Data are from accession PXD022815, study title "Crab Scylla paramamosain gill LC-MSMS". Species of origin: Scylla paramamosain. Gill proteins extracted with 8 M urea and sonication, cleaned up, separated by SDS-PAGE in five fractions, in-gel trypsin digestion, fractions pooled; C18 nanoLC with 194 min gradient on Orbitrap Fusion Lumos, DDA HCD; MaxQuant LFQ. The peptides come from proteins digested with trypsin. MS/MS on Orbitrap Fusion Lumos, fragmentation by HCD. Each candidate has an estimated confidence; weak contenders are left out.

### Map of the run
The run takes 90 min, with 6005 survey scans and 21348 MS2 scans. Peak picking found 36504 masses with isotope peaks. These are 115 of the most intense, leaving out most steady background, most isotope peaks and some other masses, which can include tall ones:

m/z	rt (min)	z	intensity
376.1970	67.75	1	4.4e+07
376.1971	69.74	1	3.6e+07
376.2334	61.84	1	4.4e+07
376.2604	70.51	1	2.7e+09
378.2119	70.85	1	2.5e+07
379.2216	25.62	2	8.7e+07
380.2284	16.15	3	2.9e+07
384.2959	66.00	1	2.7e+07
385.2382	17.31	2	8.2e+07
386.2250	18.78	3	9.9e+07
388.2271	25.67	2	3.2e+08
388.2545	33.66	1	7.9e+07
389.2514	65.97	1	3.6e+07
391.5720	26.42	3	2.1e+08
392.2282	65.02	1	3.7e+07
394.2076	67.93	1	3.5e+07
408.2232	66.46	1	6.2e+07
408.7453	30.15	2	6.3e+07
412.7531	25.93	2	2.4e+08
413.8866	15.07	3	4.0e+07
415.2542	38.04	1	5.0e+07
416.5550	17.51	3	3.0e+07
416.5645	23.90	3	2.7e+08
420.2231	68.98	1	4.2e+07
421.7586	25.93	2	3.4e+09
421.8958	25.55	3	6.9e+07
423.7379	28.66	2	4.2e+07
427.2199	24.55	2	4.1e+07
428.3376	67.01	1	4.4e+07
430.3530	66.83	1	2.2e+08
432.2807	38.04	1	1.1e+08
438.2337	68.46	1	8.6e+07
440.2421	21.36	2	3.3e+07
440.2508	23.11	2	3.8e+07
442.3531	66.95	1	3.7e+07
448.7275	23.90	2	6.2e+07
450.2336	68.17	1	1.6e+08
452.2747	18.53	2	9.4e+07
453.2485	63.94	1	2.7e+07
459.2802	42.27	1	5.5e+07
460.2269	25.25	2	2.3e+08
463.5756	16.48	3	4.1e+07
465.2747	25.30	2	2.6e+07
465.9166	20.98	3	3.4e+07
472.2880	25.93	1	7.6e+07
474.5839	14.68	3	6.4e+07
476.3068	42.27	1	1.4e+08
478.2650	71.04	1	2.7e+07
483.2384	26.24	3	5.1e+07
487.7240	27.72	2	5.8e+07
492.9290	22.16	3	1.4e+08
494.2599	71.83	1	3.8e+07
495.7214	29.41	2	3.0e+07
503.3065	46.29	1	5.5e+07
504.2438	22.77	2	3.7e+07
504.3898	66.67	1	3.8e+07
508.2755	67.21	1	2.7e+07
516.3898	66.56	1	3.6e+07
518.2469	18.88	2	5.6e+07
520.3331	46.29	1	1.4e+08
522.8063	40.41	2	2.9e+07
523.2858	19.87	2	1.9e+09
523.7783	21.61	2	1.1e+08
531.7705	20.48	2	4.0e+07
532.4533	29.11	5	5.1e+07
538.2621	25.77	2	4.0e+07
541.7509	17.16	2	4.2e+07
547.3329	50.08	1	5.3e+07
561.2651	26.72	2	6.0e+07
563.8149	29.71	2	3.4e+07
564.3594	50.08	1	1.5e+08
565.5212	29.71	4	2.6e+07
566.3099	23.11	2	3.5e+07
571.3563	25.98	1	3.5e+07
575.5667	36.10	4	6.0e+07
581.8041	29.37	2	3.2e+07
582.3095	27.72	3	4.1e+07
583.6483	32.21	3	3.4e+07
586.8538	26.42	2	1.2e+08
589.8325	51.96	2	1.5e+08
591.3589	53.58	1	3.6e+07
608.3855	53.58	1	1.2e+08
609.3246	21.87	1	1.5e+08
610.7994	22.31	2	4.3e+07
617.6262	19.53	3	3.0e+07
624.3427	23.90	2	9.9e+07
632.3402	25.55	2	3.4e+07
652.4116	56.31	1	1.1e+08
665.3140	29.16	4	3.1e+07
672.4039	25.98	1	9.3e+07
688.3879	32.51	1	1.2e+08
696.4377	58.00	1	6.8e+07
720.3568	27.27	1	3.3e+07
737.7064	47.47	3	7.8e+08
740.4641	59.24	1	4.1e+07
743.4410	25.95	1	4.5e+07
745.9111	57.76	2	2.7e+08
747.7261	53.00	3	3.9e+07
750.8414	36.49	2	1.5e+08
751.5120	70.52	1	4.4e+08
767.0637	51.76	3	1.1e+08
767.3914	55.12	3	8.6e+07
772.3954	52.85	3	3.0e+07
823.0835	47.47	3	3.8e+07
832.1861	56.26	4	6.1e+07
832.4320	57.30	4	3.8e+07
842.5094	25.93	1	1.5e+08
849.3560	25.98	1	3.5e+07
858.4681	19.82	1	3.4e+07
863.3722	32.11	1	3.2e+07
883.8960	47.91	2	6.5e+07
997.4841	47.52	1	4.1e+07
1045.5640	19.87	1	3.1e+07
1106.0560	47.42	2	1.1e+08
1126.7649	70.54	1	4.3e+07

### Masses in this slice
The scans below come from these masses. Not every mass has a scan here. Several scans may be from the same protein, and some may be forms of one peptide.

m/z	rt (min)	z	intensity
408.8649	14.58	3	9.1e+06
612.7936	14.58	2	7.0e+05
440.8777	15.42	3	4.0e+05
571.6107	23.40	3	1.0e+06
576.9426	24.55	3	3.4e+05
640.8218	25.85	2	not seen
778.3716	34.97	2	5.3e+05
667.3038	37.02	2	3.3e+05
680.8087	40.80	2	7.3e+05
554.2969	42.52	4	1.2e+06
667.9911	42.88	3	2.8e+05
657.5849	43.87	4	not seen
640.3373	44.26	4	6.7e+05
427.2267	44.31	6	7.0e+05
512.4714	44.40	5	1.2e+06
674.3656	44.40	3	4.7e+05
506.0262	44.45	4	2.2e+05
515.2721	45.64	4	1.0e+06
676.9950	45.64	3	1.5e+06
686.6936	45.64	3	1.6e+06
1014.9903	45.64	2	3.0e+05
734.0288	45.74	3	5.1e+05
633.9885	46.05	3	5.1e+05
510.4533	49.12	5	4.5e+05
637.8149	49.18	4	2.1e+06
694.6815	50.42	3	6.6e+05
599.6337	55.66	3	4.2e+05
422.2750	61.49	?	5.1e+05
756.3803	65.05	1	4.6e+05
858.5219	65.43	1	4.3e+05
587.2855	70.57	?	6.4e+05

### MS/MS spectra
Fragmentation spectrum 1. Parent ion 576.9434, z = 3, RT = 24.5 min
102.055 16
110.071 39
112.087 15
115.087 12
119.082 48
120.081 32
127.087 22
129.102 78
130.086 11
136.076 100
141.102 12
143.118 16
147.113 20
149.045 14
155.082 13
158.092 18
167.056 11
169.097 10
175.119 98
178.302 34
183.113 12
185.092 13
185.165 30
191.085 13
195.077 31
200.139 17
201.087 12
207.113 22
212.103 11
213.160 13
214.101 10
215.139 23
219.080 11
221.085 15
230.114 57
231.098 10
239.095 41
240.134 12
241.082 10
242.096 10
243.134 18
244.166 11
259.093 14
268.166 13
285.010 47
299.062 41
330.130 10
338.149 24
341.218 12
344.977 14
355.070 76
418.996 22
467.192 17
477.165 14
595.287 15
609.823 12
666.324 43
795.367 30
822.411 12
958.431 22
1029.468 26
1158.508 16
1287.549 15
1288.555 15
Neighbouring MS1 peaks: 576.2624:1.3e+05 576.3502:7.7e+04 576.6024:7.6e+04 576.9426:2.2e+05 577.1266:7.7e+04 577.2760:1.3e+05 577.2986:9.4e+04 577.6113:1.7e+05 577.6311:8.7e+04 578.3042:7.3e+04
Ions assigned:
* 175.119 = y1 +R
* 338.149 = y2 +M[+31.9898]
* 467.192 = y3 +E
* 595.287 = y4 +K
* 666.324 = y5 +A
* 795.367 = y6 +E
* 958.431 = y7 +Y
* 1029.468 = y8 +A
* 1158.508 = y9 +E
* 1287.549 = y10 +E
* 230.114 = b2 +TQ
* 158.092 = y1-NH3
* 212.103 = b2-H2O
* 330.130 = EEA internal
* 341.218 = QVI internal
* 102.055 = immonium E
* 112.087 = immonium R-NH3
* 136.076 = immonium Y
* 1288.555 = y10 M+1
Suggested sequence: TQVIEEAYEAKEM[+31.9898]R
Estimated confidence: high, 90%
Source protein: Cryptocyanin (O3P69_003805, A0AAW0UDB6)

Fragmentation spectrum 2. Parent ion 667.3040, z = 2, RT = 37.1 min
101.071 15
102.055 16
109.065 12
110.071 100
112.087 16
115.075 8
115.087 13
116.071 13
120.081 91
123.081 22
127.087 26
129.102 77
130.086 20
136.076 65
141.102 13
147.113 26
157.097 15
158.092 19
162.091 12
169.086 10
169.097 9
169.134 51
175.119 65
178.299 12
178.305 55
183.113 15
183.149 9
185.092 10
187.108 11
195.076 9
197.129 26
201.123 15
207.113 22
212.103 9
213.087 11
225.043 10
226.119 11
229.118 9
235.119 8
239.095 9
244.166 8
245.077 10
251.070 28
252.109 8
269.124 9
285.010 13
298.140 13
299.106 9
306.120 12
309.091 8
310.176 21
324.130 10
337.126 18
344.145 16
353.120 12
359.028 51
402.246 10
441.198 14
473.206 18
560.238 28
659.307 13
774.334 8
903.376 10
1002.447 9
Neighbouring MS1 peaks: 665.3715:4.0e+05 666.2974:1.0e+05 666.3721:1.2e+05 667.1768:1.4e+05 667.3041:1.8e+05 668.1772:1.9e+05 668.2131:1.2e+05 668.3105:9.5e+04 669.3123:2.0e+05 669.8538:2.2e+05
Ions assigned:
* 147.113 = y1 +K
* 310.176 = y2 +Y
* 473.206 = y3 +M[+31.9898]
* 560.238 = y4 +S
* 659.307 = y5 +V
* 774.334 = y6 +D
* 903.376 = y7 +E
* 1002.447 = y8 +V
* 129.102 = y1-H2O
* 130.086 = y1-NH3
* 207.113 = a2
* 344.145 = VED internal
* 441.198 = PVED internal
* 102.055 = immonium E
* 120.081 = immonium F
* 136.076 = immonium Y
Suggested sequence: FSPVEDVSM[+31.9898]YK
Estimated confidence: moderate, 75%
Source protein: a variant or close relative of Cryptocyanin (O3P69_003805, A0AAW0UDB6), if the peptide is right

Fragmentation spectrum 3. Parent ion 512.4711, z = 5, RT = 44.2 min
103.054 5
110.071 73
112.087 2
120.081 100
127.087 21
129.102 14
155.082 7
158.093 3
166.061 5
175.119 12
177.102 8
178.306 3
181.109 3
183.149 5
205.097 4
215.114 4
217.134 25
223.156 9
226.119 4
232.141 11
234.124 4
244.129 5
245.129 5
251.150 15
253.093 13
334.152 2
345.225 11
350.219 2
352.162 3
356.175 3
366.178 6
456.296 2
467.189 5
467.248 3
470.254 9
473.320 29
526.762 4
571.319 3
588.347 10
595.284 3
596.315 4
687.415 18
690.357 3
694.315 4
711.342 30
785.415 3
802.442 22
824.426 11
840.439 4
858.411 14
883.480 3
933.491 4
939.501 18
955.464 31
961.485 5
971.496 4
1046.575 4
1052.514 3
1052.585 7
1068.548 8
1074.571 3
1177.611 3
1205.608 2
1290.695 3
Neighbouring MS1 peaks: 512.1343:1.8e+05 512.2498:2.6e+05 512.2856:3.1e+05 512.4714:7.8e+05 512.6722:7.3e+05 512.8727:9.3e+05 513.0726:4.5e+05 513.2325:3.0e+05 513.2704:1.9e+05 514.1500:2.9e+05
Ions assigned:
* 175.119 = y1 +R
* 232.141 = y2 +G
* 345.225 = y3 +I
* 473.320 = y4 +K
* 588.347 = y5 +D
* 687.415 = y6 +V
* 802.442 = y7 +D
* 939.501 = y8 +H
* 470.254 = y8++
* 1052.585 = y9 +L
* 785.415 = y20+++
* 205.097 = b2 +FG
* 158.093 = y1-NH3
* 215.114 = y2-NH3
* 456.296 = y4-NH3
* 571.319 = y5-NH3
* 177.102 = a2
* 127.087 = GP-CO internal
* 155.082 = GP internal
* 217.134 = PF-CO internal
* 223.156 = IH-CO internal
* 244.129 = DK internal
* 245.129 = PF internal
* 251.150 = IH internal
* 253.093 = HD internal
* 352.162 = HDV internal
* 366.178 = DIH internal
* 467.189 = HDVD internal
* 596.315 = PIRND internal
* 711.342 = PIRNDD internal
* 110.071 = immonium H
* 112.087 = immonium R-NH3
* 120.081 = immonium F
Suggested sequence: FGPPFPIRNDDIHLHDVDKIGR
Estimated confidence: high, 90%
Source protein: Cryptocyanin (O3P69_003805, A0AAW0UDB6)

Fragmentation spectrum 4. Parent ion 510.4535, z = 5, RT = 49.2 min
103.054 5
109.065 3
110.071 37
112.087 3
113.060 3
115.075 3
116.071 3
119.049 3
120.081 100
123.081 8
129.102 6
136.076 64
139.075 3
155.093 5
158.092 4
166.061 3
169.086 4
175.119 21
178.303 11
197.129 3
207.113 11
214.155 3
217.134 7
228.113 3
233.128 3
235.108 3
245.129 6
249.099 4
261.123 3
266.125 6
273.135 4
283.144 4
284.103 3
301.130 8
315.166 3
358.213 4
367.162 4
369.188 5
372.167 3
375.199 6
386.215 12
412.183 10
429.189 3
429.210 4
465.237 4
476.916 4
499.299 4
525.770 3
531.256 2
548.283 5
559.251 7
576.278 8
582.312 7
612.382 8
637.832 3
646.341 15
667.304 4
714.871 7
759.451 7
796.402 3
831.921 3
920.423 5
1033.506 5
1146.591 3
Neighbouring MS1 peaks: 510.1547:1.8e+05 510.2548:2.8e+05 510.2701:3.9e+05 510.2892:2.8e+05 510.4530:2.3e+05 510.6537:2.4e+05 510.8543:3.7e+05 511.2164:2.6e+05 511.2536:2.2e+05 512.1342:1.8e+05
Ions assigned:
* 175.119 = y1 +R
* 375.199 = y3 +AE
* 667.304 = y5 +YE
* 525.770 = y8++ +LNR
* 582.312 = y9++ +L
* 646.341 = y10++ +Q
* 714.871 = y11++ +H
* 476.916 = y11+++
* 796.402 = y12++ +Y
* 831.921 = y13++ +A
* 315.166 = b3 +KGE
* 429.210 = b4 +N
* 576.278 = b5 +F
* 158.092 = y1-NH3
* 920.423 = y7-NH3
* 1033.506 = y8-NH3
* 1146.591 = y9-NH3
* 637.832 = y10-NH3++
* 412.183 = b4-NH3
* 559.251 = b5-NH3
* 548.283 = a5
* 207.113 = YA-CO internal
* 235.108 = YA internal
* 266.125 = HQ internal
* 273.135 = YH-CO internal
* 301.130 = YH internal
* 372.167 = AYH internal
* 429.189 = YHQ internal
* 110.071 = immonium H
* 112.087 = immonium R-NH3
* 120.081 = immonium F
* 136.076 = immonium Y
Suggested sequence: KGENFFYAYHQLLNRYEAER
Estimated confidence: very high, 99%
Source protein: Cryptocyanin (O3P69_003805, A0AAW0UDB6)
Apparently also in the isolation window: YPFLLPGGR/2 at m/z 510.29, with b2 261.123, y4 386.215, y5 499.299, y6 612.382, y7 759.451

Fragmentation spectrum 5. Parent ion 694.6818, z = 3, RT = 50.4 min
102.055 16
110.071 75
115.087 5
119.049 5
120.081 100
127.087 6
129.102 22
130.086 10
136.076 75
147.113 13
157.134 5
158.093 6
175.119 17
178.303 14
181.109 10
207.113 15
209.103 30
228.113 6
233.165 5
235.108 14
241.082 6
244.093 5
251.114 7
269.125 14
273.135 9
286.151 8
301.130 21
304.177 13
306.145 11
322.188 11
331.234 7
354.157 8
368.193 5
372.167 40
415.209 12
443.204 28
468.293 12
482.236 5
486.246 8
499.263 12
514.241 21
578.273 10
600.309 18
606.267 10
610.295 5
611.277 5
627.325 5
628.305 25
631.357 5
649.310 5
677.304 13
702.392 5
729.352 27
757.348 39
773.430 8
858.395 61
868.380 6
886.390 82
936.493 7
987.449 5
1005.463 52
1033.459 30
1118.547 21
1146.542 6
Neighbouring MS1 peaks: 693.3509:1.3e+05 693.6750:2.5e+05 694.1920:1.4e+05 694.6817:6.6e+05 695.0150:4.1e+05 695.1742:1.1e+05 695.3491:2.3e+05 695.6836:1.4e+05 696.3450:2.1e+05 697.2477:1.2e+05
Ions assigned:
* 147.113 = y1 +K
* 331.234 = y3 +AI
* 468.293 = y4 +H
* 631.357 = y5 +Y
* 702.392 = y6 +A
* 773.430 = y7 +A
* 936.493 = y8 +Y
* 286.151 = b2 +ER
* 499.263 = b4 +VN
* 628.305 = b5 +E
* 757.348 = b6 +E
* 886.390 = b7 +E
* 1033.459 = b8 +F
* 1146.542 = b9 +I
* 129.102 = y1-H2O
* 130.086 = y1-NH3
* 269.125 = b2-NH3
* 368.193 = b3-NH3
* 482.236 = b4-NH3
* 610.295 = b5-H2O
* 611.277 = b5-NH3
* 306.145 = b5-NH3++
* 868.380 = b7-H2O
* 102.055 = a1
* 600.309 = a5
* 729.352 = a6
* 858.395 = a7
* 1005.463 = a8
* 1118.547 = a9
* 181.109 = HA-CO internal
* 207.113 = YA-CO internal
* 209.103 = HA internal
* 235.108 = YA internal
* 244.093 = NE internal
* 273.135 = YH-CO internal
* 301.130 = YH internal
* 322.188 = HAI internal
* 372.167 = AYH internal
* 443.204 = AAYH internal
* 110.071 = immonium H
* 120.081 = immonium F
* 136.076 = immonium Y
Suggested sequence: ERVNEEEFIYAAYHAIK
Estimated confidence: very high, 99%
Source protein: Cryptocyanin (O3P69_003805, A0AAW0UDB6)

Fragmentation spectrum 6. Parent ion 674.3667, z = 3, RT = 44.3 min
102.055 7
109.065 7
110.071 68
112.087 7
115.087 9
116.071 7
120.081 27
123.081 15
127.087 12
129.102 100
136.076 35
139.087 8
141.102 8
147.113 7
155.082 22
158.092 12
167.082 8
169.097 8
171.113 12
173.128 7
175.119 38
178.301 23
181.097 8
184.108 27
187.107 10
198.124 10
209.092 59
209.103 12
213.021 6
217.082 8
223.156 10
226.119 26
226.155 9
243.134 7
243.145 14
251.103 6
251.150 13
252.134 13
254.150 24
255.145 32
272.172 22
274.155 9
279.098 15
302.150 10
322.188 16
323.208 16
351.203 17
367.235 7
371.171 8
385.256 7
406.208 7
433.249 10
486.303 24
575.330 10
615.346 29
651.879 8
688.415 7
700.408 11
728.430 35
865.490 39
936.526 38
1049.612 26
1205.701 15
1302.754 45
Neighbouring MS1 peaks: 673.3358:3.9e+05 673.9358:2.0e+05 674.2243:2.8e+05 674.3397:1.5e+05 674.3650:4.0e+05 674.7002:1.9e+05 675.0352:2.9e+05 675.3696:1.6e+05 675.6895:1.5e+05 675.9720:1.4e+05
Ions assigned:
* 175.119 = y1 +R
* 272.172 = y2 +P
* 385.256 = y3 +L
* 486.303 = y4 +T
* 615.346 = y5 +E
* 728.430 = y6 +L
* 865.490 = y7 +H
* 433.249 = y7++
* 936.526 = y8 +A
* 1049.612 = y9 +L
* 1205.701 = y11 +GV
* 1302.754 = y12 +P
* 651.879 = y12++
* 700.408 = y13++ +P
* 243.145 = b2 +NK
* 406.208 = b3 +Y
* 158.092 = y1-NH3
* 255.145 = y2-NH3
* 226.119 = b2-NH3
* 127.087 = PG-CO internal
* 155.082 = PG internal
* 209.103 = AH internal
* 217.082 = DT internal
* 223.156 = HL-CO internal
* 243.134 = LE internal
* 251.103 = YD-CO internal
* 251.150 = HL internal
* 252.134 = PPG internal
* 254.150 = PGV internal
* 279.098 = YD internal
* 322.188 = LAH internal
* 351.203 = PPGV internal
* 367.235 = PGVL internal
* 575.330 = PGVLAH internal
* 102.055 = immonium E
* 110.071 = immonium H
* 112.087 = immonium R-NH3
* 136.076 = immonium Y
Suggested sequence: NKYDTPPGVLAHLETLPR
Estimated confidence: very high, 99%
Source protein: Cryptocyanin (O3P69_003805, A0AAW0UDB6)

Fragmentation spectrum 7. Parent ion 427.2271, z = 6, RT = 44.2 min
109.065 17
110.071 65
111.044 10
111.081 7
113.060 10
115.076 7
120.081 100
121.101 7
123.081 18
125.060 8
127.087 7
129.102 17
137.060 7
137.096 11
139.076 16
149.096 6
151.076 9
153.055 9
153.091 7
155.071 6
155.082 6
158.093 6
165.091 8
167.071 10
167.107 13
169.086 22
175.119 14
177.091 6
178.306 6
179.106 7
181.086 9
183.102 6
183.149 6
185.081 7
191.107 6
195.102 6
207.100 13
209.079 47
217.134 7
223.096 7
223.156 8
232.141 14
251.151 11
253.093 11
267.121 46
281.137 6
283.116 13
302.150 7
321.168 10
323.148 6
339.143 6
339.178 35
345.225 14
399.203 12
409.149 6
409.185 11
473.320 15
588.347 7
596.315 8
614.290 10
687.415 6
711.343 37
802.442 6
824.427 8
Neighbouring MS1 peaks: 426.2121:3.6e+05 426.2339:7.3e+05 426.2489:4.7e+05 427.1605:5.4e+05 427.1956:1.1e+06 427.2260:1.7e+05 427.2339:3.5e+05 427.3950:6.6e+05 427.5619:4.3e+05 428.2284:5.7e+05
The same neutral mass as scan 3, in a different charge state and at about the same time. The peaks in common include scan 3's y1, y2, y3, y4, y5, y6 and y7.
Ions assigned:
* 175.119 = y1 +R
* 232.141 = y2 +G
* 345.225 = y3 +I
* 473.320 = y4 +K
* 588.347 = y5 +D
* 687.415 = y6 +V
* 802.442 = y7 +D
* 302.150 = b3 +FGP
* 399.203 = b4 +P
* 158.093 = y1-NH3
* 596.315 = PIRND internal
* 711.343 = PIRNDD internal
* 110.071 = immonium H
* 120.081 = immonium F
Suggested sequence: FGPPFPIRNDDIHLHDVDKIGR
Estimated confidence: high, 90%
Source protein: Cryptocyanin (O3P69_003805, A0AAW0UDB6)

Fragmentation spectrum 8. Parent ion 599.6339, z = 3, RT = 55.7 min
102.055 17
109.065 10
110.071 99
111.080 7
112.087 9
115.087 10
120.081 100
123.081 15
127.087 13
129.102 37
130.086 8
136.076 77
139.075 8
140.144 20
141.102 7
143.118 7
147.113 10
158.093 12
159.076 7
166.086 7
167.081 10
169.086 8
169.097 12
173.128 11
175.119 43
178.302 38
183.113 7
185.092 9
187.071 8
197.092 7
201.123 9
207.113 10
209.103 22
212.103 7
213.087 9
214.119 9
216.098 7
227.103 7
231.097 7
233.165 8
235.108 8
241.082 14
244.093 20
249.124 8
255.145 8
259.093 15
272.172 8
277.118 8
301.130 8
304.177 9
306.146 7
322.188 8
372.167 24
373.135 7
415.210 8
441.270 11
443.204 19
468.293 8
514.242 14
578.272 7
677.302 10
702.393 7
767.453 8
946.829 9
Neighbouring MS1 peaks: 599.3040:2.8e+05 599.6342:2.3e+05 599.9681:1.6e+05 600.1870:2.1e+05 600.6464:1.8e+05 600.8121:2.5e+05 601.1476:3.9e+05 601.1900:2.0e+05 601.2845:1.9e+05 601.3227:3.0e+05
Compared with scan 5, the neutral mass is about 285.14 Da lighter. Shared peaks include that scan's y1, y4 and y6. Shifted by that mass: that scan's b4 to 214.119 (b2 here).
Ions assigned:
* 147.113 = y1 +K
* 468.293 = y4 +HAI
* 702.393 = y6 +AY
* 214.119 = b2 +VN
* 129.102 = y1-H2O
* 130.086 = y1-NH3
* 197.092 = b2-NH3
* 306.146 = YAA internal
* 322.188 = HAI internal
* 372.167 = AYH internal
* 373.135 = NEE internal
* 443.204 = AAYH internal
* 102.055 = immonium E
* 110.071 = immonium H
* 120.081 = immonium F
* 136.076 = immonium Y
Suggested sequence: VNEEEFIYAAYHAIK
Estimated confidence: high, 90%
Source protein: Cryptocyanin (O3P69_003805, A0AAW0UDB6)

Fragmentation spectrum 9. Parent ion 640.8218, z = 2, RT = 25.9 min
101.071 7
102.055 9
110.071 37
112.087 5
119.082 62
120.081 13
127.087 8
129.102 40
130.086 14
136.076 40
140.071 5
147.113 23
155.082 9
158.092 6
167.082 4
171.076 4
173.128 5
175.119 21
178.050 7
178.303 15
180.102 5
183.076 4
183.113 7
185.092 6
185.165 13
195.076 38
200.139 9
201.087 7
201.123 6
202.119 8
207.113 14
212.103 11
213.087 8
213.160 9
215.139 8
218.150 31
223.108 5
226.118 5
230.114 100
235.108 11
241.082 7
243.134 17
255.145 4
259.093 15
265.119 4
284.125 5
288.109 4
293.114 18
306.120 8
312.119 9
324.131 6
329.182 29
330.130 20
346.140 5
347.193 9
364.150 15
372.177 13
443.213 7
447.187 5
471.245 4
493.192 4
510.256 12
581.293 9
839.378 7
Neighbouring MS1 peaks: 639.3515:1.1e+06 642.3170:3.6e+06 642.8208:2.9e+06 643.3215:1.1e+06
Against scan 1, the neutral mass is about 448.18 Da lighter. Shared peaks include that scan's b2. Shifted by that mass: scan 1's y4 to 147.113 (y1 here), y5 to 218.150 (y2 here), y6 to 347.193 (y3 here), y7 to 510.256 (y4 here), y8 to 581.293 (y5 here).
Ions assigned:
* 147.113 = y1 +K
* 218.150 = y2 +A
* 347.193 = y3 +E
* 510.256 = y4 +Y
* 581.293 = y5 +A
* 839.378 = y7 +EE
* 230.114 = b2 +TQ
* 329.182 = b3 +V
* 129.102 = y1-H2O
* 130.086 = y1-NH3
* 200.139 = y2-H2O
* 201.123 = y2-NH3
* 212.103 = b2-H2O
* 213.087 = b2-NH3
* 202.119 = a2
* 312.119 = EEA-H2O internal
* 330.130 = EEA internal
* 346.140 = EAY-H2O internal
* 364.150 = EAY internal
* 372.177 = IEE internal
* 443.213 = IEEA internal
* 471.245 = VIEE internal
* 493.192 = EEAY internal
* 101.071 = immonium Q
* 102.055 = immonium E
* 136.076 = immonium Y
Suggested sequence: TQVIEEAYEAK
Estimated confidence: very high, 99%
Source protein: Cryptocyanin (O3P69_003805, A0AAW0UDB6)

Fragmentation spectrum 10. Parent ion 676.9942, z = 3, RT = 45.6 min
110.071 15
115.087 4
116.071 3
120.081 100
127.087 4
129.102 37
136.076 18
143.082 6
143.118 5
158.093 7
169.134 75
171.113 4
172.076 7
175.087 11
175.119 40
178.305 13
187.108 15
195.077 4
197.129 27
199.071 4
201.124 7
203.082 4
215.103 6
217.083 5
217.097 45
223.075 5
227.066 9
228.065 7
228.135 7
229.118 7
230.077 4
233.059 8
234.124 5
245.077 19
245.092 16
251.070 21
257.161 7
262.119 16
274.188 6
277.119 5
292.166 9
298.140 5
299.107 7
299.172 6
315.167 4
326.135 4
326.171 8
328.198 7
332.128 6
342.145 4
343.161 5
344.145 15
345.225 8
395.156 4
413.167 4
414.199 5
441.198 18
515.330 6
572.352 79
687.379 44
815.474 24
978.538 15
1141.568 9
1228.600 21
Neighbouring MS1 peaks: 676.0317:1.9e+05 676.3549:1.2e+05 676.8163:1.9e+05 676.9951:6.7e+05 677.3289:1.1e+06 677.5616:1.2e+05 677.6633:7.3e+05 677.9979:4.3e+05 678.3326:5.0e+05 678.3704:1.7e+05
Ions assigned:
* 175.119 = y1 +R
* 274.188 = y2 +V
* 345.225 = y3 +A
* 515.330 = y5 +GI
* 572.352 = y6 +G
* 687.379 = y7 +D
* 815.474 = y8 +K
* 978.538 = y9 +Y
* 1141.568 = y10 +M[+31.9898]
* 1228.600 = y11 +S
* 262.119 = b2 +FN
* 158.093 = y1-NH3
* 257.161 = y2-NH3
* 328.198 = y3-NH3
* 245.092 = b2-NH3
* 342.145 = b3-NH3
* 234.124 = a2
* 143.118 = GI-CO internal
* 169.134 = PV-CO internal
* 171.113 = GI internal
* 187.108 = VS internal
* 197.129 = PV internal
* 201.124 = VE-CO internal
* 215.103 = DV internal
* 217.083 = ED-CO internal
* 223.075 = SM[+31.9898]-CO internal
* 227.066 = ED-H2O internal
* 228.135 = GGI internal
* 229.118 = VE internal
* 230.077 = DGG internal
* 233.059 = SM[+31.9898]-H2O internal
* 245.077 = ED internal
* 251.070 = SM[+31.9898] internal
* 292.166 = YK internal
* 299.172 = GGIA internal
* 326.135 = VED-H2O internal
* 326.171 = PVE internal
* 343.161 = DGGI internal
* 344.145 = VED internal
* 441.198 = PVED internal
* 120.081 = immonium F
* 136.076 = immonium Y
Suggested sequence: FNPVEDVSM[+31.9898]YKDGGIAVR
Estimated confidence: high, 90%
Source protein: a variant or close relative of Cryptocyanin (O3P69_003805, A0AAW0UDB6)

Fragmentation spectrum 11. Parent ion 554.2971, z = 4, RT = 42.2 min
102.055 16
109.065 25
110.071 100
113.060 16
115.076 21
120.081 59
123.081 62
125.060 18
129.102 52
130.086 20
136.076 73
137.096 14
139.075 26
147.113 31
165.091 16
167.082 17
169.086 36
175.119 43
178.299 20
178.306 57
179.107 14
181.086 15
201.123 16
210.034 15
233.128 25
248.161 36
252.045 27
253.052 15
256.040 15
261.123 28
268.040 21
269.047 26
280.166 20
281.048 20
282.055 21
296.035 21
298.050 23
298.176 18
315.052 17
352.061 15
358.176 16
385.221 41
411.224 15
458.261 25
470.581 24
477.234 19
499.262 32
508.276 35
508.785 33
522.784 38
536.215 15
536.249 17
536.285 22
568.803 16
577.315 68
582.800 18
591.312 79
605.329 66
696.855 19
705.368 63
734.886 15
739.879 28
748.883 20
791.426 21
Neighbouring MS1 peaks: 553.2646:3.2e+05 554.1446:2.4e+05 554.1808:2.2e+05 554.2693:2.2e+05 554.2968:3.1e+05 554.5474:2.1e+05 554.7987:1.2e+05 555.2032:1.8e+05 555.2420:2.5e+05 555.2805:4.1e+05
Ions assigned:
* 147.113 = y1 +K
* 248.161 = y2 +T
* 411.224 = y3 +Y
* 508.276 = y4 +P
* 605.329 = y5 +P
* 385.221 = b3 +RID
* 499.262 = b4 +N
* 458.261 = b7++ +IFR
* 522.784 = b8++ +E
* 591.312 = b9++ +H
* 705.368 = b11++ +ID
* 470.581 = b11+++
* 748.883 = b12++ +S
* 129.102 = y1-H2O
* 130.086 = y1-NH3
* 582.800 = b9-NH3++
* 696.855 = b11-NH3++
* 739.879 = b12-H2O++
* 201.123 = SL internal
* 233.128 = PY-CO internal
* 261.123 = PY internal
* 280.166 = SLP-H2O internal
* 298.176 = SLP internal
* 358.176 = PPY internal
* 102.055 = immonium E
* 110.071 = immonium H
* 120.081 = immonium F
* 136.076 = immonium Y
Suggested sequence: RIDNIFREHIDSLPPYTK
Estimated confidence: very high, 99%
Source protein: Cryptocyanin (O3P69_003805, A0AAW0UDB6)

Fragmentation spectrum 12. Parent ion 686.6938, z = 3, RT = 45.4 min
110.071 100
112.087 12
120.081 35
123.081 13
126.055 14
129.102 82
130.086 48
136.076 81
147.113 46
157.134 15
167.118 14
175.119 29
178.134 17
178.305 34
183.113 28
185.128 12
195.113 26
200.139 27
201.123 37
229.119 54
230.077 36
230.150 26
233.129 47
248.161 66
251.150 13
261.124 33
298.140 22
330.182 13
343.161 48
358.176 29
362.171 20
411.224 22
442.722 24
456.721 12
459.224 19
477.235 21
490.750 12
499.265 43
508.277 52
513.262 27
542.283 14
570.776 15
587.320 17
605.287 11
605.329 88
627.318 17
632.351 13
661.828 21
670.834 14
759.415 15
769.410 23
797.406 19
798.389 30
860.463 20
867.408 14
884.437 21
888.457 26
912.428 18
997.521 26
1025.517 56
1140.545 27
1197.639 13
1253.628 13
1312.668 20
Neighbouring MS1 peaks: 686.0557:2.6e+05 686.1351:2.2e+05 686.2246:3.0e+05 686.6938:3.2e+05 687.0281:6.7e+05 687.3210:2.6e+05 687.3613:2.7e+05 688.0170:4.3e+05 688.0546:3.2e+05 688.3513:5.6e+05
Against scan 11, the neutral mass is about 156.10 Da lighter. Shared peaks include that scan's y1, y2, y3, y4 and y5. Moved by the same mass, divided by the ion's charge: that scan's b3 to 229.119 (b2 here), b4 to 343.161 (b3 here), b9++ to 513.262 (b8++ here), b11++ to 627.318 (b10++ here), b12++ to 670.834 (b11++ here).
Ions assigned:
* 147.113 = y1 +K
* 248.161 = y2 +T
* 411.224 = y3 +Y
* 508.277 = y4 +P
* 605.329 = y5 +P
* 229.119 = b2 +ID
* 343.161 = b3 +N
* 759.415 = b6 +IFR
* 888.457 = b7 +E
* 1025.517 = b8 +H
* 513.262 = b8++
* 1253.628 = b10 +ID
* 627.318 = b10++
* 670.834 = b11++ +S
* 129.102 = y1-H2O
* 130.086 = y1-NH3
* 230.150 = y2-H2O
* 587.320 = y5-H2O
* 661.828 = b11-H2O++
* 201.123 = a2
* 860.463 = a7
* 997.521 = a8
* 167.118 = PP-CO internal
* 195.113 = PP internal
* 230.077 = DN internal
* 233.129 = PY-CO internal
* 251.150 = HI internal
* 261.124 = PY internal
* 358.176 = PPY internal
* 362.171 = PYT internal
* 459.224 = PPYT internal
* 110.071 = immonium H
* 112.087 = immonium R-NH3
* 120.081 = immonium F
* 136.076 = immonium Y
Suggested sequence: IDNIFREHIDSLPPYTK
Estimated confidence: very high, 98%
Source protein: Cryptocyanin (O3P69_003805, A0AAW0UDB6)

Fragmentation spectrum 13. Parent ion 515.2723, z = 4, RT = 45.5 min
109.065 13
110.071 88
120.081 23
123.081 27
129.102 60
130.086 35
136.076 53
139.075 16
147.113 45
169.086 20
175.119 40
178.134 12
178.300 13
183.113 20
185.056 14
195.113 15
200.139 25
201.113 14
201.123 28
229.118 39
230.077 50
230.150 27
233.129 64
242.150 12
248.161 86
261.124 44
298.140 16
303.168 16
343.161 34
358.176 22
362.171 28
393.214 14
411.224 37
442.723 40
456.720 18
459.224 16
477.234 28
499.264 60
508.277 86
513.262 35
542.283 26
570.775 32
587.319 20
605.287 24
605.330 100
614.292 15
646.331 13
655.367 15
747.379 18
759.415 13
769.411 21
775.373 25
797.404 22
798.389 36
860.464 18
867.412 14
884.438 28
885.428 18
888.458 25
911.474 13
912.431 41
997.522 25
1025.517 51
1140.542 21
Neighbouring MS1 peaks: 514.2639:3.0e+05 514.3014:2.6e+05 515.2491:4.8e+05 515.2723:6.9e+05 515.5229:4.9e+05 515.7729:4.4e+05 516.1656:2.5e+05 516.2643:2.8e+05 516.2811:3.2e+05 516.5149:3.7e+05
The same neutral mass as scan 12, in a different charge state and at about the same time. Shared peaks include that scan's b7, b8, b8++, y1, y2, y3, y4 and y5.
Ions assigned:
* 147.113 = y1 +K
* 248.161 = y2 +T
* 411.224 = y3 +Y
* 508.277 = y4 +P
* 605.330 = y5 +P
* 303.168 = y5++
* 229.118 = b2 +ID
* 343.161 = b3 +N
* 759.415 = b6 +IFR
* 888.458 = b7 +E
* 1025.517 = b8 +H
* 513.262 = b8++
* 129.102 = y1-H2O
* 130.086 = y1-NH3
* 230.150 = y2-H2O
* 393.214 = y3-H2O
* 587.319 = y5-H2O
* 201.123 = a2
* 860.464 = a7
* 997.522 = a8
* 195.113 = PP internal
* 230.077 = DN internal
* 233.129 = PY-CO internal
* 261.124 = PY internal
* 358.176 = PPY internal
* 362.171 = PYT internal
* 459.224 = PPYT internal
* 110.071 = immonium H
* 120.081 = immonium F
* 136.076 = immonium Y
Suggested sequence: IDNIFREHIDSLPPYTK
Estimated confidence: very high, 99%
Source protein: Cryptocyanin (O3P69_003805, A0AAW0UDB6)

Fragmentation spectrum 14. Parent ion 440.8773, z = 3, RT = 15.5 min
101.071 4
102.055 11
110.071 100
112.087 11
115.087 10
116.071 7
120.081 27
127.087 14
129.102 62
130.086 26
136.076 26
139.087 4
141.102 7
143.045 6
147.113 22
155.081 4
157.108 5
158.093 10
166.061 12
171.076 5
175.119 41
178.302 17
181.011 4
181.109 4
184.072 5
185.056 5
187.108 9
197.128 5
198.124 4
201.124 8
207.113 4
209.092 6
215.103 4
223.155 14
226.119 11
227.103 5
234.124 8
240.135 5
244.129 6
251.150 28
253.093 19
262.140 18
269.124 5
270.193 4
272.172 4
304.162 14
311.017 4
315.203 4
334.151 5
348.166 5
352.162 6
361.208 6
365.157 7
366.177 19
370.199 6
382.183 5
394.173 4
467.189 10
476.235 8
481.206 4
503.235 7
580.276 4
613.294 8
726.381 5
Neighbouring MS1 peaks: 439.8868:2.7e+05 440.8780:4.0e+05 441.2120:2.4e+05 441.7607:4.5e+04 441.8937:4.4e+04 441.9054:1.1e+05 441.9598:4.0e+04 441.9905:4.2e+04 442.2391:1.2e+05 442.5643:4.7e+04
Ions assigned:
* 147.113 = y1 +K
* 262.140 = y2 +D
* 361.208 = y3 +V
* 181.109 = y3++
* 476.235 = y4 +D
* 613.294 = y5 +H
* 726.381 = y6 +L
* 129.102 = y1-H2O
* 130.086 = y1-NH3
* 244.129 = y2-H2O
* 352.162 = HDV internal
* 366.177 = DIH internal
* 467.189 = HDVD internal
* 481.206 = DDIH internal
* 503.235 = HLHD internal
* 110.071 = immonium H
Suggested sequence: NDDIHLHDVDK
Estimated confidence: very high, 99%
Source protein: Cryptocyanin (O3P69_003805, A0AAW0UDB6)

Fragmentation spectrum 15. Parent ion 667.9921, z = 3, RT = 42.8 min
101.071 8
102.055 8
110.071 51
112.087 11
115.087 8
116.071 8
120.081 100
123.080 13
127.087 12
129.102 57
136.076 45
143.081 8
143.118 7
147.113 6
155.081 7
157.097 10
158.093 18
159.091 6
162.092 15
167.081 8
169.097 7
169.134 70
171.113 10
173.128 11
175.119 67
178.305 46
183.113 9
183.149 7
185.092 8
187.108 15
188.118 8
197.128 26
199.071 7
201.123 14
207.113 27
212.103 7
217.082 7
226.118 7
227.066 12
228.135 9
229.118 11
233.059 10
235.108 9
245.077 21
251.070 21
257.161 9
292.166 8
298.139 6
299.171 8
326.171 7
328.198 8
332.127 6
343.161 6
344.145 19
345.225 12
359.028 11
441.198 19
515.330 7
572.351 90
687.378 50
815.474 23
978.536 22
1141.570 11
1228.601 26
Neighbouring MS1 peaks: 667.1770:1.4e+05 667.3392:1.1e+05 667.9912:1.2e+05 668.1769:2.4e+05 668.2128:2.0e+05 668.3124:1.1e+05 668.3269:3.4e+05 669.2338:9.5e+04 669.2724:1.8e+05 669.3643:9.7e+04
Ions assigned:
* 175.119 = y1 +R
* 345.225 = y3 +AV
* 515.330 = y5 +GI
* 572.351 = y6 +G
* 687.378 = y7 +D
* 815.474 = y8 +K
* 978.536 = y9 +Y
* 1141.570 = y10 +M[+31.9898]
* 1228.601 = y11 +S
* 235.108 = b2 +FS
* 158.093 = y1-NH3
* 257.161 = y2-NH3
* 328.198 = y3-NH3
* 207.113 = a2
* 143.118 = GI-CO internal
* 157.097 = SP-CO internal
* 167.081 = SP-H2O internal
* 169.097 = VS-H2O internal
* 169.134 = PV-CO internal
* 171.113 = GI internal
* 185.092 = SP internal
* 187.108 = VS internal
* 197.128 = PV internal
* 201.123 = VE-CO internal
* 217.082 = ED-CO internal
* 227.066 = ED-H2O internal
* 228.135 = GGI internal
* 229.118 = VE internal
* 233.059 = SM[+31.9898]-H2O internal
* 245.077 = ED internal
* 251.070 = SM[+31.9898] internal
* 292.166 = YK internal
* 299.171 = GGIA internal
* 326.171 = PVE internal
* 343.161 = DGGI internal
* 344.145 = VED internal
* 441.198 = PVED internal
* 102.055 = immonium E
* 112.087 = immonium R-NH3
* 120.081 = immonium F
* 136.076 = immonium Y
Suggested sequence: FSPVEDVSM[+31.9898]YKDGGIAVR
Estimated confidence: high, 90%
Source protein: a variant or close relative of Cryptocyanin (O3P69_003805, A0AAW0UDB6)

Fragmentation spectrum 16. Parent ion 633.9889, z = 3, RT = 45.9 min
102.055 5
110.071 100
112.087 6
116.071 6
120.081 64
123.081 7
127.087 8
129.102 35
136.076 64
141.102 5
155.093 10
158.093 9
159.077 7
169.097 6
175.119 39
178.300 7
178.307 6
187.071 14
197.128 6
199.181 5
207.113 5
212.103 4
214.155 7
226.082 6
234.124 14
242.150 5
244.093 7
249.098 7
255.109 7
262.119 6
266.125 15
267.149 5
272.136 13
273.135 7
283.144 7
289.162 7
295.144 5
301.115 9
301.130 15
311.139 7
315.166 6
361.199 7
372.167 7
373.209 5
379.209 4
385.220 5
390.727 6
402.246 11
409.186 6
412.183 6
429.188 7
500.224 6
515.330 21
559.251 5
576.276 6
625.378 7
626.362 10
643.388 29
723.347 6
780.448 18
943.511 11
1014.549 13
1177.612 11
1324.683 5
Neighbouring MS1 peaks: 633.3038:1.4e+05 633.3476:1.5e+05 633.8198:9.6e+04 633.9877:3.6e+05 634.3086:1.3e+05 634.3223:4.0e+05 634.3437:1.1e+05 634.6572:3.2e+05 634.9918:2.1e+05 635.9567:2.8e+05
Against scan 4, the neutral mass is about 648.29 Da lighter. The peaks in common include scan 4's b3, b5 and y1. Moved by the same mass, divided by the ion's charge: that scan's y11++ to 390.727 (y6++ here).
Ions assigned:
* 175.119 = y1 +R
* 289.162 = y2 +N
* 402.246 = y3 +L
* 515.330 = y4 +L
* 643.388 = y5 +Q
* 780.448 = y6 +H
* 390.727 = y6++
* 943.511 = y7 +Y
* 1014.549 = y8 +A
* 1177.612 = y9 +Y
* 1324.683 = y10 +F
* 315.166 = b3 +KGE
* 576.276 = b5 +NF
* 723.347 = b6 +F
* 158.093 = y1-NH3
* 272.136 = y2-NH3
* 385.220 = y3-NH3
* 626.362 = y5-NH3
* 169.097 = b2-NH3
* 412.183 = b4-NH3
* 559.251 = b5-NH3
* 159.077 = GE-CO internal
* 187.071 = GE internal
* 214.155 = QL-CO internal
* 226.082 = EN-H2O internal
* 234.124 = NF-CO internal
* 242.150 = QL internal
* 244.093 = EN internal
* 262.119 = NF internal
* 266.125 = HQ internal
* 267.149 = FF-CO internal
* 273.135 = YH-CO internal
* 283.144 = FY-CO internal
* 295.144 = FF internal
* 301.115 = GEN internal
* 301.130 = YH internal
* 311.139 = FY internal
* 372.167 = AYH internal
* 379.209 = HQL internal
* 409.186 = NFF internal
* 429.188 = YHQ internal
* 500.224 = AYHQ internal
* 102.055 = immonium E
* 110.071 = immonium H
* 112.087 = immonium R-NH3
* 120.081 = immonium F
* 136.076 = immonium Y
Suggested sequence: KGENFFYAYHQLLNR
Estimated confidence: very high, 99%
Source protein: Cryptocyanin (O3P69_003805, A0AAW0UDB6)

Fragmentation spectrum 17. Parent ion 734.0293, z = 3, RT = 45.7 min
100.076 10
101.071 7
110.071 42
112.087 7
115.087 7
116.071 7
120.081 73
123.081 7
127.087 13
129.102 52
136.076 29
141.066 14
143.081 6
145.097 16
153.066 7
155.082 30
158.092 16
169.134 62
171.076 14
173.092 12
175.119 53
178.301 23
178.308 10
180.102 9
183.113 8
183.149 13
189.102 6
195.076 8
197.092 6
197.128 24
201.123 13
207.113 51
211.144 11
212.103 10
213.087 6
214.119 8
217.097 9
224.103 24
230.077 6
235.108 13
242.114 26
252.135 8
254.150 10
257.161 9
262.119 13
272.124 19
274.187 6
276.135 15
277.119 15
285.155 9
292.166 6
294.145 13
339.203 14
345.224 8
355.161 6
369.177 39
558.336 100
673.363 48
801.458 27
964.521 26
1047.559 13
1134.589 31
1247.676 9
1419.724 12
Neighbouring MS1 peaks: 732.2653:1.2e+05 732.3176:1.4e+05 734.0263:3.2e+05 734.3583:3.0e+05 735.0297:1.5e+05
Ions assigned:
* 175.119 = y1 +R
* 274.187 = y2 +V
* 345.224 = y3 +A
* 558.336 = y6 +GGV
* 673.363 = y7 +D
* 801.458 = y8 +K
* 964.521 = y9 +Y
* 173.092 = b2 +AT
* 158.092 = y1-NH3
* 257.161 = y2-NH3
* 1047.559 = y10-CH4SO
* 1134.589 = y11-CH4SO
* 1247.676 = y12-CH4SO
* 1419.724 = y14-CH4SO
* 155.082 = b2-H2O
* 242.114 = b3-H2O
* 145.097 = a2
* 214.119 = GGV internal
* 230.077 = DGG internal
* 254.150 = PVG internal
* 272.124 = VGD internal
* 285.155 = GGVA internal
* 369.177 = PVGD internal
* 112.087 = immonium R-NH3
* 120.081 = immonium F
* 136.076 = immonium Y
Suggested sequence: ATSFNPVGDISM[+15.9949]YKDGGVAVR
Estimated confidence: high, 90%
Source protein: Cryptocyanin (O3P69_003805, A0AAW0UDB6)

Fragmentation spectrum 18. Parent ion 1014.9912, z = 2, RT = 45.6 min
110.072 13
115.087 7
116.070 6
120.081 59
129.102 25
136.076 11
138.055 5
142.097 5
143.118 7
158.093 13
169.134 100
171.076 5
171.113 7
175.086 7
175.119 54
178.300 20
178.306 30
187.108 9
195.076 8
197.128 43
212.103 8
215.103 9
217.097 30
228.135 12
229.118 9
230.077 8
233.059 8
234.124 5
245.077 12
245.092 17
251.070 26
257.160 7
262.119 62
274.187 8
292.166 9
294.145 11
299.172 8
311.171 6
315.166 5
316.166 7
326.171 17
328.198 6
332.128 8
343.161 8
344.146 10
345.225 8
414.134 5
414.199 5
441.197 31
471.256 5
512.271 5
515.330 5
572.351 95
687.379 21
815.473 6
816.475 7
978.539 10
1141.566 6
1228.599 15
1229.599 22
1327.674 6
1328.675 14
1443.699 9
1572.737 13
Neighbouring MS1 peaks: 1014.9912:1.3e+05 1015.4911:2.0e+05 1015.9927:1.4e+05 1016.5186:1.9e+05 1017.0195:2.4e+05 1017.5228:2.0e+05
Same neutral mass as scan 10, in a different charge state and at about the same time. The peaks in common include scan 10's y3, y5, y6, y7, y8, y9, y10 and y11.
Ions assigned:
* 175.119 = y1 +R
* 274.187 = y2 +V
* 345.225 = y3 +A
* 515.330 = y5 +GI
* 572.351 = y6 +G
* 687.379 = y7 +D
* 815.473 = y8 +K
* 978.539 = y9 +Y
* 1141.566 = y10 +M[+31.9898]
* 1228.599 = y11 +S
* 1327.674 = y12 +V
* 262.119 = b2 +FN
* 158.093 = y1-NH3
* 257.160 = y2-NH3
* 328.198 = y3-NH3
* 245.092 = b2-NH3
* 234.124 = a2
* 228.135 = GGI internal
* 230.077 = DGG internal
* 299.172 = GGIA internal
* 311.171 = NPV internal
* 326.171 = PVE internal
* 343.161 = DGGI internal
* 344.146 = VED internal
* 414.134 = SM[+31.9898]Y internal
* 441.197 = PVED internal
* 120.081 = immonium F
* 136.076 = immonium Y
* 816.475 = y8 M+1
* 1229.599 = y11 M+1
Suggested sequence: FNPVEDVSM[+31.9898]YKDGGIAVR
Estimated confidence: high, 90%
Source protein: a variant or close relative of Cryptocyanin (O3P69_003805, A0AAW0UDB6)

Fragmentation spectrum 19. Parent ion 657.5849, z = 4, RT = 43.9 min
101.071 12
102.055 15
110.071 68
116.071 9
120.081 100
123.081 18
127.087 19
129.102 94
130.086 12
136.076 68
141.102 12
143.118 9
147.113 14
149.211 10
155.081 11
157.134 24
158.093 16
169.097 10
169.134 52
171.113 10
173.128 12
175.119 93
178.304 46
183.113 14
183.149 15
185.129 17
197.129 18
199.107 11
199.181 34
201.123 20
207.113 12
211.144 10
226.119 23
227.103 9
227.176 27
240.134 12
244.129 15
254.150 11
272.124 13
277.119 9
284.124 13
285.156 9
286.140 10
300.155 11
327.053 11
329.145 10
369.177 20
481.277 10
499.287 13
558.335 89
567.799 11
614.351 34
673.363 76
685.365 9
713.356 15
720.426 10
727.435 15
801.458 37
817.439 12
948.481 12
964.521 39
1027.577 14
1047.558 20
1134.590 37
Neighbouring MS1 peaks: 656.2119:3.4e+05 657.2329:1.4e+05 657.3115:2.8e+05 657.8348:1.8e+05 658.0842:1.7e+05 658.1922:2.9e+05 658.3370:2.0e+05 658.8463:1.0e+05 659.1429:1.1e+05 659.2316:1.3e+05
Relative to scan 17, the neutral mass is about 427.24 Da heavier. Shared peaks include scan 17's y1, y6, y7, y8 and y9.
Ions assigned:
* 175.119 = y1 +R
* 558.335 = y6
* 673.363 = y7 +D
* 801.458 = y8 +K
* 964.521 = y9 +Y
* 185.129 = b2 +LA
* 300.155 = b3 +D
* 499.287 = b5 +KA
* 948.481 = b9
* 158.093 = y1-NH3
* 1047.558 = y10-CH4SO
* 1134.590 = y11-CH4SO
* 481.277 = b5-H2O
* 157.134 = a2
* 254.150 = PVG internal
* 272.124 = VGD internal
* 285.156 = GGVA internal
* 286.140 = GDI internal
* 329.145 = DGGV internal
* 369.177 = PVGD internal
* 120.081 = immonium F
* 136.076 = immonium Y
Suggested sequence: LADKATSFNPVGDISM[+15.9949]YKDGGVAVR
Estimated confidence: high, 90%
Source protein: Cryptocyanin (O3P69_003805, A0AAW0UDB6)

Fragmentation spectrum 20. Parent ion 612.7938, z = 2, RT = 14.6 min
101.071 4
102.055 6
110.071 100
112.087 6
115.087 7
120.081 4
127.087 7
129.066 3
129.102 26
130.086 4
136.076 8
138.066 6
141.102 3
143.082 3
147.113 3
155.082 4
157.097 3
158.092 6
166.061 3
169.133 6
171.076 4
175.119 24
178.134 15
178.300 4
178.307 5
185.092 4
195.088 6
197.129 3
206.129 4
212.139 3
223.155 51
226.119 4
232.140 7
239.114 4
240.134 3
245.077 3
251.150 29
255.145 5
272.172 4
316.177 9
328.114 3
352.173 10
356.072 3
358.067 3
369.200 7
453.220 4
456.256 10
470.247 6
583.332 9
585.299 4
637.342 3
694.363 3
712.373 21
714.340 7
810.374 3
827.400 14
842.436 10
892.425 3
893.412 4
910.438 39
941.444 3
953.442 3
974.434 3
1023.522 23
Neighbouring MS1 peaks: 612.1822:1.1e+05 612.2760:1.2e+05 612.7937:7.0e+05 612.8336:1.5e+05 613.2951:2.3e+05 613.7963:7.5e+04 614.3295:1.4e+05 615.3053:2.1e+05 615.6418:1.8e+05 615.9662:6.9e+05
Ions assigned:
* 175.119 = y1 +R
* 232.140 = y2 +G
* 369.200 = y3 +H
* 470.247 = y4 +T
* 583.332 = y5 +L
* 712.373 = y6 +E
* 827.400 = y7 +D
* 974.434 = y8 +M[+15.9949]
* 251.150 = b2 +HL
* 158.092 = y1-NH3
* 352.173 = y3-NH3
* 453.220 = y4-NH3
* 694.363 = y6-H2O
* 810.374 = y7-NH3
* 910.438 = y8-CH4SO
* 1023.522 = y9-CH4SO
* 223.155 = a2
* 195.088 = HG internal
* 239.114 = TH internal
* 245.077 = DE internal
* 102.055 = immonium E
* 110.071 = immonium H
* 112.087 = immonium R-NH3
Suggested sequence: HLM[+15.9949]DELTHGR
Estimated confidence: very high, 99%
Source protein: Cryptocyanin (O3P69_003805, A0AAW0UDB6)

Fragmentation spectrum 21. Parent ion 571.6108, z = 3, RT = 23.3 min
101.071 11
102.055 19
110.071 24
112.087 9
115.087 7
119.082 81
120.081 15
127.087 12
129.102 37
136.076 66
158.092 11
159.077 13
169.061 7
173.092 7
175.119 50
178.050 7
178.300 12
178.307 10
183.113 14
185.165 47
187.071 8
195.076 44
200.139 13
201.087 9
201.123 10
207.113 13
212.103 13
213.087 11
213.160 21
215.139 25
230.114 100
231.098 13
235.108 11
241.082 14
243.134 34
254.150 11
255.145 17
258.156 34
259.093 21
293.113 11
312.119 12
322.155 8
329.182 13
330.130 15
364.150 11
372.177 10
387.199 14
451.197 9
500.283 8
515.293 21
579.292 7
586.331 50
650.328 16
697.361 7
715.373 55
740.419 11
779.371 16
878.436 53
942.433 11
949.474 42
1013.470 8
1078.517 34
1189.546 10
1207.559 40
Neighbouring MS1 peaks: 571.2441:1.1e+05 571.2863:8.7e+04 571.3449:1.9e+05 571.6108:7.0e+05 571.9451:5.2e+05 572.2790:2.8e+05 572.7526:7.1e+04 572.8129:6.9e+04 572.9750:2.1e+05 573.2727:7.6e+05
Relative to scan 1, the neutral mass is about 16.00 Da lighter. The peaks in common include that scan's b2 and y1. Shifted by that mass: that scan's y2 to 322.155, y3 to 451.197, y4 to 579.292, y5 to 650.328, y6 to 779.371.
Ions assigned:
* 175.119 = y1 +R
* 322.155 = y2 +M[+15.9949]
* 451.197 = y3 +E
* 579.292 = y4 +K
* 650.328 = y5 +A
* 779.371 = y6 +E
* 942.433 = y7 +Y
* 1013.470 = y8 +A
* 230.114 = b2 +TQ
* 329.182 = b3 +V
* 158.092 = y1-NH3
* 258.156 = y2-CH4SO
* 387.199 = y3-CH4SO
* 515.293 = y4-CH4SO
* 586.331 = y5-CH4SO
* 715.373 = y6-CH4SO
* 878.436 = y7-CH4SO
* 949.474 = y8-CH4SO
* 1078.517 = y9-CH4SO
* 1207.559 = y10-CH4SO
* 212.103 = b2-H2O
* 213.087 = b2-NH3
* 312.119 = EEA-H2O internal
* 330.130 = EEA internal
* 364.150 = EAY internal
* 372.177 = IEE internal
* 101.071 = immonium Q
* 102.055 = immonium E
* 112.087 = immonium R-NH3
* 136.076 = immonium Y
Suggested sequence: TQVIEEAYEAKEM[+15.9949]R
Estimated confidence: very high, 99%
Source protein: Cryptocyanin (O3P69_003805, A0AAW0UDB6)

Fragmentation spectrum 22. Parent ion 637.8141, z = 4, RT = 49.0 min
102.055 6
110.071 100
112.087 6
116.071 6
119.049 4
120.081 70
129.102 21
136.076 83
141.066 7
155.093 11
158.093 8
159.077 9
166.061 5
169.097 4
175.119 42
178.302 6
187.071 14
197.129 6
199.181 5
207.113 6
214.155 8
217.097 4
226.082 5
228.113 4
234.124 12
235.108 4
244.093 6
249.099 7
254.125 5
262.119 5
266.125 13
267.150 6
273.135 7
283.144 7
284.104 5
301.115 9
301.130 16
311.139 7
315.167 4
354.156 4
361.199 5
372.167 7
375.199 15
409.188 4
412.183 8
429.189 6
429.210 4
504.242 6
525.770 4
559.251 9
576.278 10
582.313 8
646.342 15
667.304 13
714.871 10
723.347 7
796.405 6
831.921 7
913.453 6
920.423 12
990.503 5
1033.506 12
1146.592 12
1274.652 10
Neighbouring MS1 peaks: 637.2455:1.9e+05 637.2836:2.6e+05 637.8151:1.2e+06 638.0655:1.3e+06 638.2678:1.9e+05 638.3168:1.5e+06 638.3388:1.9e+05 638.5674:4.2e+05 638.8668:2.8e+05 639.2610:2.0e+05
The same neutral mass as scan 4, at another charge and at about the same time. The peaks in common include scan 4's y3, y5, y8++, y9++, y10++, y11++, y12++ and y13++.
Ions assigned:
* 175.119 = y1 +R
* 375.199 = y3 +AE
* 504.242 = y4 +E
* 667.304 = y5 +Y
* 525.770 = y8++ +LNR
* 582.313 = y9++ +L
* 646.342 = y10++ +Q
* 714.871 = y11++ +H
* 796.405 = y12++ +Y
* 831.921 = y13++ +A
* 913.453 = y14++ +Y
* 315.167 = b3 +KGE
* 429.210 = b4 +N
* 576.278 = b5 +F
* 723.347 = b6 +F
* 158.093 = y1-NH3
* 920.423 = y7-NH3
* 1033.506 = y8-NH3
* 1146.592 = y9-NH3
* 1274.652 = y10-NH3
* 169.097 = b2-NH3
* 412.183 = b4-NH3
* 559.251 = b5-NH3
* 159.077 = GE-CO internal
* 187.071 = GE internal
* 207.113 = YA-CO internal
* 226.082 = EN-H2O internal
* 234.124 = NF-CO internal
* 235.108 = YA internal
* 244.093 = EN internal
* 262.119 = NF internal
* 266.125 = HQ internal
* 273.135 = YH-CO internal
* 283.144 = FY-CO internal
* 301.115 = GEN internal
* 301.130 = YH internal
* 311.139 = FY internal
* 372.167 = AYH internal
* 409.188 = NFF internal
* 429.189 = YHQ internal
* 102.055 = immonium E
* 110.071 = immonium H
* 112.087 = immonium R-NH3
* 120.081 = immonium F
* 136.076 = immonium Y
Suggested sequence: KGENFFYAYHQLLNRYEAER
Estimated confidence: very high, 99%
Source protein: Cryptocyanin (O3P69_003805, A0AAW0UDB6)

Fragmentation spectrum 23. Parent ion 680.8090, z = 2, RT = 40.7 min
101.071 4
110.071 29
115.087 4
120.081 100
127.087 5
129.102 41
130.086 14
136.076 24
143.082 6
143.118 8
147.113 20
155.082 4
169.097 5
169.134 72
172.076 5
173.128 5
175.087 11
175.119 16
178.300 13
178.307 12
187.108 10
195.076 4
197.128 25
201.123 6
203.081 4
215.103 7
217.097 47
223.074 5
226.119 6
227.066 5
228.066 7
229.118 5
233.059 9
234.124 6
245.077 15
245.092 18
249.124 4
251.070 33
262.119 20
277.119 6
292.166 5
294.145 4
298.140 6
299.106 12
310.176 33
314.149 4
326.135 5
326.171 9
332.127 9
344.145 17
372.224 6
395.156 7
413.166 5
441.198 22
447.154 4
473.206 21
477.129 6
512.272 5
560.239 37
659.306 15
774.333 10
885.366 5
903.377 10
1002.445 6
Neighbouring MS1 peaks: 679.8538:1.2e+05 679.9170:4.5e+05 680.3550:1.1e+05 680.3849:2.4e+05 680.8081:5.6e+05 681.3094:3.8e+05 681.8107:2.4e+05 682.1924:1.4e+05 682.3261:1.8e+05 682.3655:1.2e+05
Relative to scan 10, this peptide measures about 668.36 Da lighter. Recurring here: that scan's b2. Shifted by that mass: that scan's y8 to 147.113 (y1 here), y9 to 310.176 (y2 here), y10 to 473.206 (y3 here), y11 to 560.239 (y4 here).
Ions assigned:
* 147.113 = y1 +K
* 310.176 = y2 +Y
* 473.206 = y3 +M[+31.9898]
* 560.239 = y4 +S
* 659.306 = y5 +V
* 774.333 = y6 +D
* 903.377 = y7 +E
* 1002.445 = y8 +V
* 262.119 = b2 +FN
* 129.102 = y1-H2O
* 130.086 = y1-NH3
* 292.166 = y2-H2O
* 885.366 = y7-H2O
* 245.092 = b2-NH3
* 234.124 = a2
* 326.135 = VED-H2O internal
* 326.171 = PVE internal
* 344.145 = VED internal
* 441.198 = PVED internal
* 120.081 = immonium F
* 136.076 = immonium Y
Suggested sequence: FNPVEDVSM[+31.9898]YK
Estimated confidence: high, 90%
Source protein: a variant or close relative of Cryptocyanin (O3P69_003805, A0AAW0UDB6)

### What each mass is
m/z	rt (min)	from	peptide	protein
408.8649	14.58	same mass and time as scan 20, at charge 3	HLM[+15.9949]DELTHGR	Cryptocyanin (A0AAW0UDB6)
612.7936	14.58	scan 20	HLM[+15.9949]DELTHGR	Cryptocyanin (A0AAW0UDB6)
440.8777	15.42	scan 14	NDDIHLHDVDK	Cryptocyanin (A0AAW0UDB6)
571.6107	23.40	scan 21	TQVIEEAYEAKEM[+15.9949]R	Cryptocyanin (A0AAW0UDB6)
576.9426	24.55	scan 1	TQVIEEAYEAKEM[+31.9898]R	Cryptocyanin (A0AAW0UDB6)
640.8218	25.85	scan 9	TQVIEEAYEAK	Cryptocyanin (A0AAW0UDB6)
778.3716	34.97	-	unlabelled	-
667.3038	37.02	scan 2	FSPVEDVSM[+31.9898]YK (uncertain)	a variant or close relative of Cryptocyanin (A0AAW0UDB6), if the peptide is right
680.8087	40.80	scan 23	FNPVEDVSM[+31.9898]YK	a variant or close relative of Cryptocyanin (A0AAW0UDB6)
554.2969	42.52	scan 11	RIDNIFREHIDSLPPYTK	Cryptocyanin (A0AAW0UDB6)
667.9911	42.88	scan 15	FSPVEDVSM[+31.9898]YKDGGIAVR	a variant or close relative of Cryptocyanin (A0AAW0UDB6)
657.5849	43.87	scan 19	LADKATSFNPVGDISM[+15.9949]YKDGGVAVR	Cryptocyanin (A0AAW0UDB6)
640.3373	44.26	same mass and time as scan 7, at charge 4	FGPPFPIRNDDIHLHDVDKIGR	Cryptocyanin (A0AAW0UDB6)
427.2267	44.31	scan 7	FGPPFPIRNDDIHLHDVDKIGR	Cryptocyanin (A0AAW0UDB6)
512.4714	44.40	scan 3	FGPPFPIRNDDIHLHDVDKIGR	Cryptocyanin (A0AAW0UDB6)
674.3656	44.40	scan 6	NKYDTPPGVLAHLETLPR	Cryptocyanin (A0AAW0UDB6)
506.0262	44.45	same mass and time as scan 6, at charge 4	NKYDTPPGVLAHLETLPR	Cryptocyanin (A0AAW0UDB6)
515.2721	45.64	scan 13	IDNIFREHIDSLPPYTK	Cryptocyanin (A0AAW0UDB6)
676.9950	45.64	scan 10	FNPVEDVSM[+31.9898]YKDGGIAVR	a variant or close relative of Cryptocyanin (A0AAW0UDB6)
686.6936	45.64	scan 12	IDNIFREHIDSLPPYTK	Cryptocyanin (A0AAW0UDB6)
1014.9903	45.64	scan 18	FNPVEDVSM[+31.9898]YKDGGIAVR	a variant or close relative of Cryptocyanin (A0AAW0UDB6)
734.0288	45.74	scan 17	ATSFNPVGDISM[+15.9949]YKDGGVAVR	Cryptocyanin (A0AAW0UDB6)
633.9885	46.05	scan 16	KGENFFYAYHQLLNR	Cryptocyanin (A0AAW0UDB6)
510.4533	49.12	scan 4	KGENFFYAYHQLLNRYEAER	Cryptocyanin (A0AAW0UDB6)
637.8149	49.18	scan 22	KGENFFYAYHQLLNRYEAER	Cryptocyanin (A0AAW0UDB6)
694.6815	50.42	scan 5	ERVNEEEFIYAAYHAIK	Cryptocyanin (A0AAW0UDB6)
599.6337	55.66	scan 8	VNEEEFIYAAYHAIK	Cryptocyanin (A0AAW0UDB6)
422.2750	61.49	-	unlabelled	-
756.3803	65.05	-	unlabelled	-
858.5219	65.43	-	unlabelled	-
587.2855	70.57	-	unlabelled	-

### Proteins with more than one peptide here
- Scans 1, 3, 4, 5, 6, 7, 8, 9, 10, 11, 12, 13, 14, 15, 16, 17, 18, 19, 20, 21, 22 and 23: 17 peptides of Cryptocyanin (O3P69_003805, A0AAW0UDB6) or of its close relatives. Scan 2 may belong here too.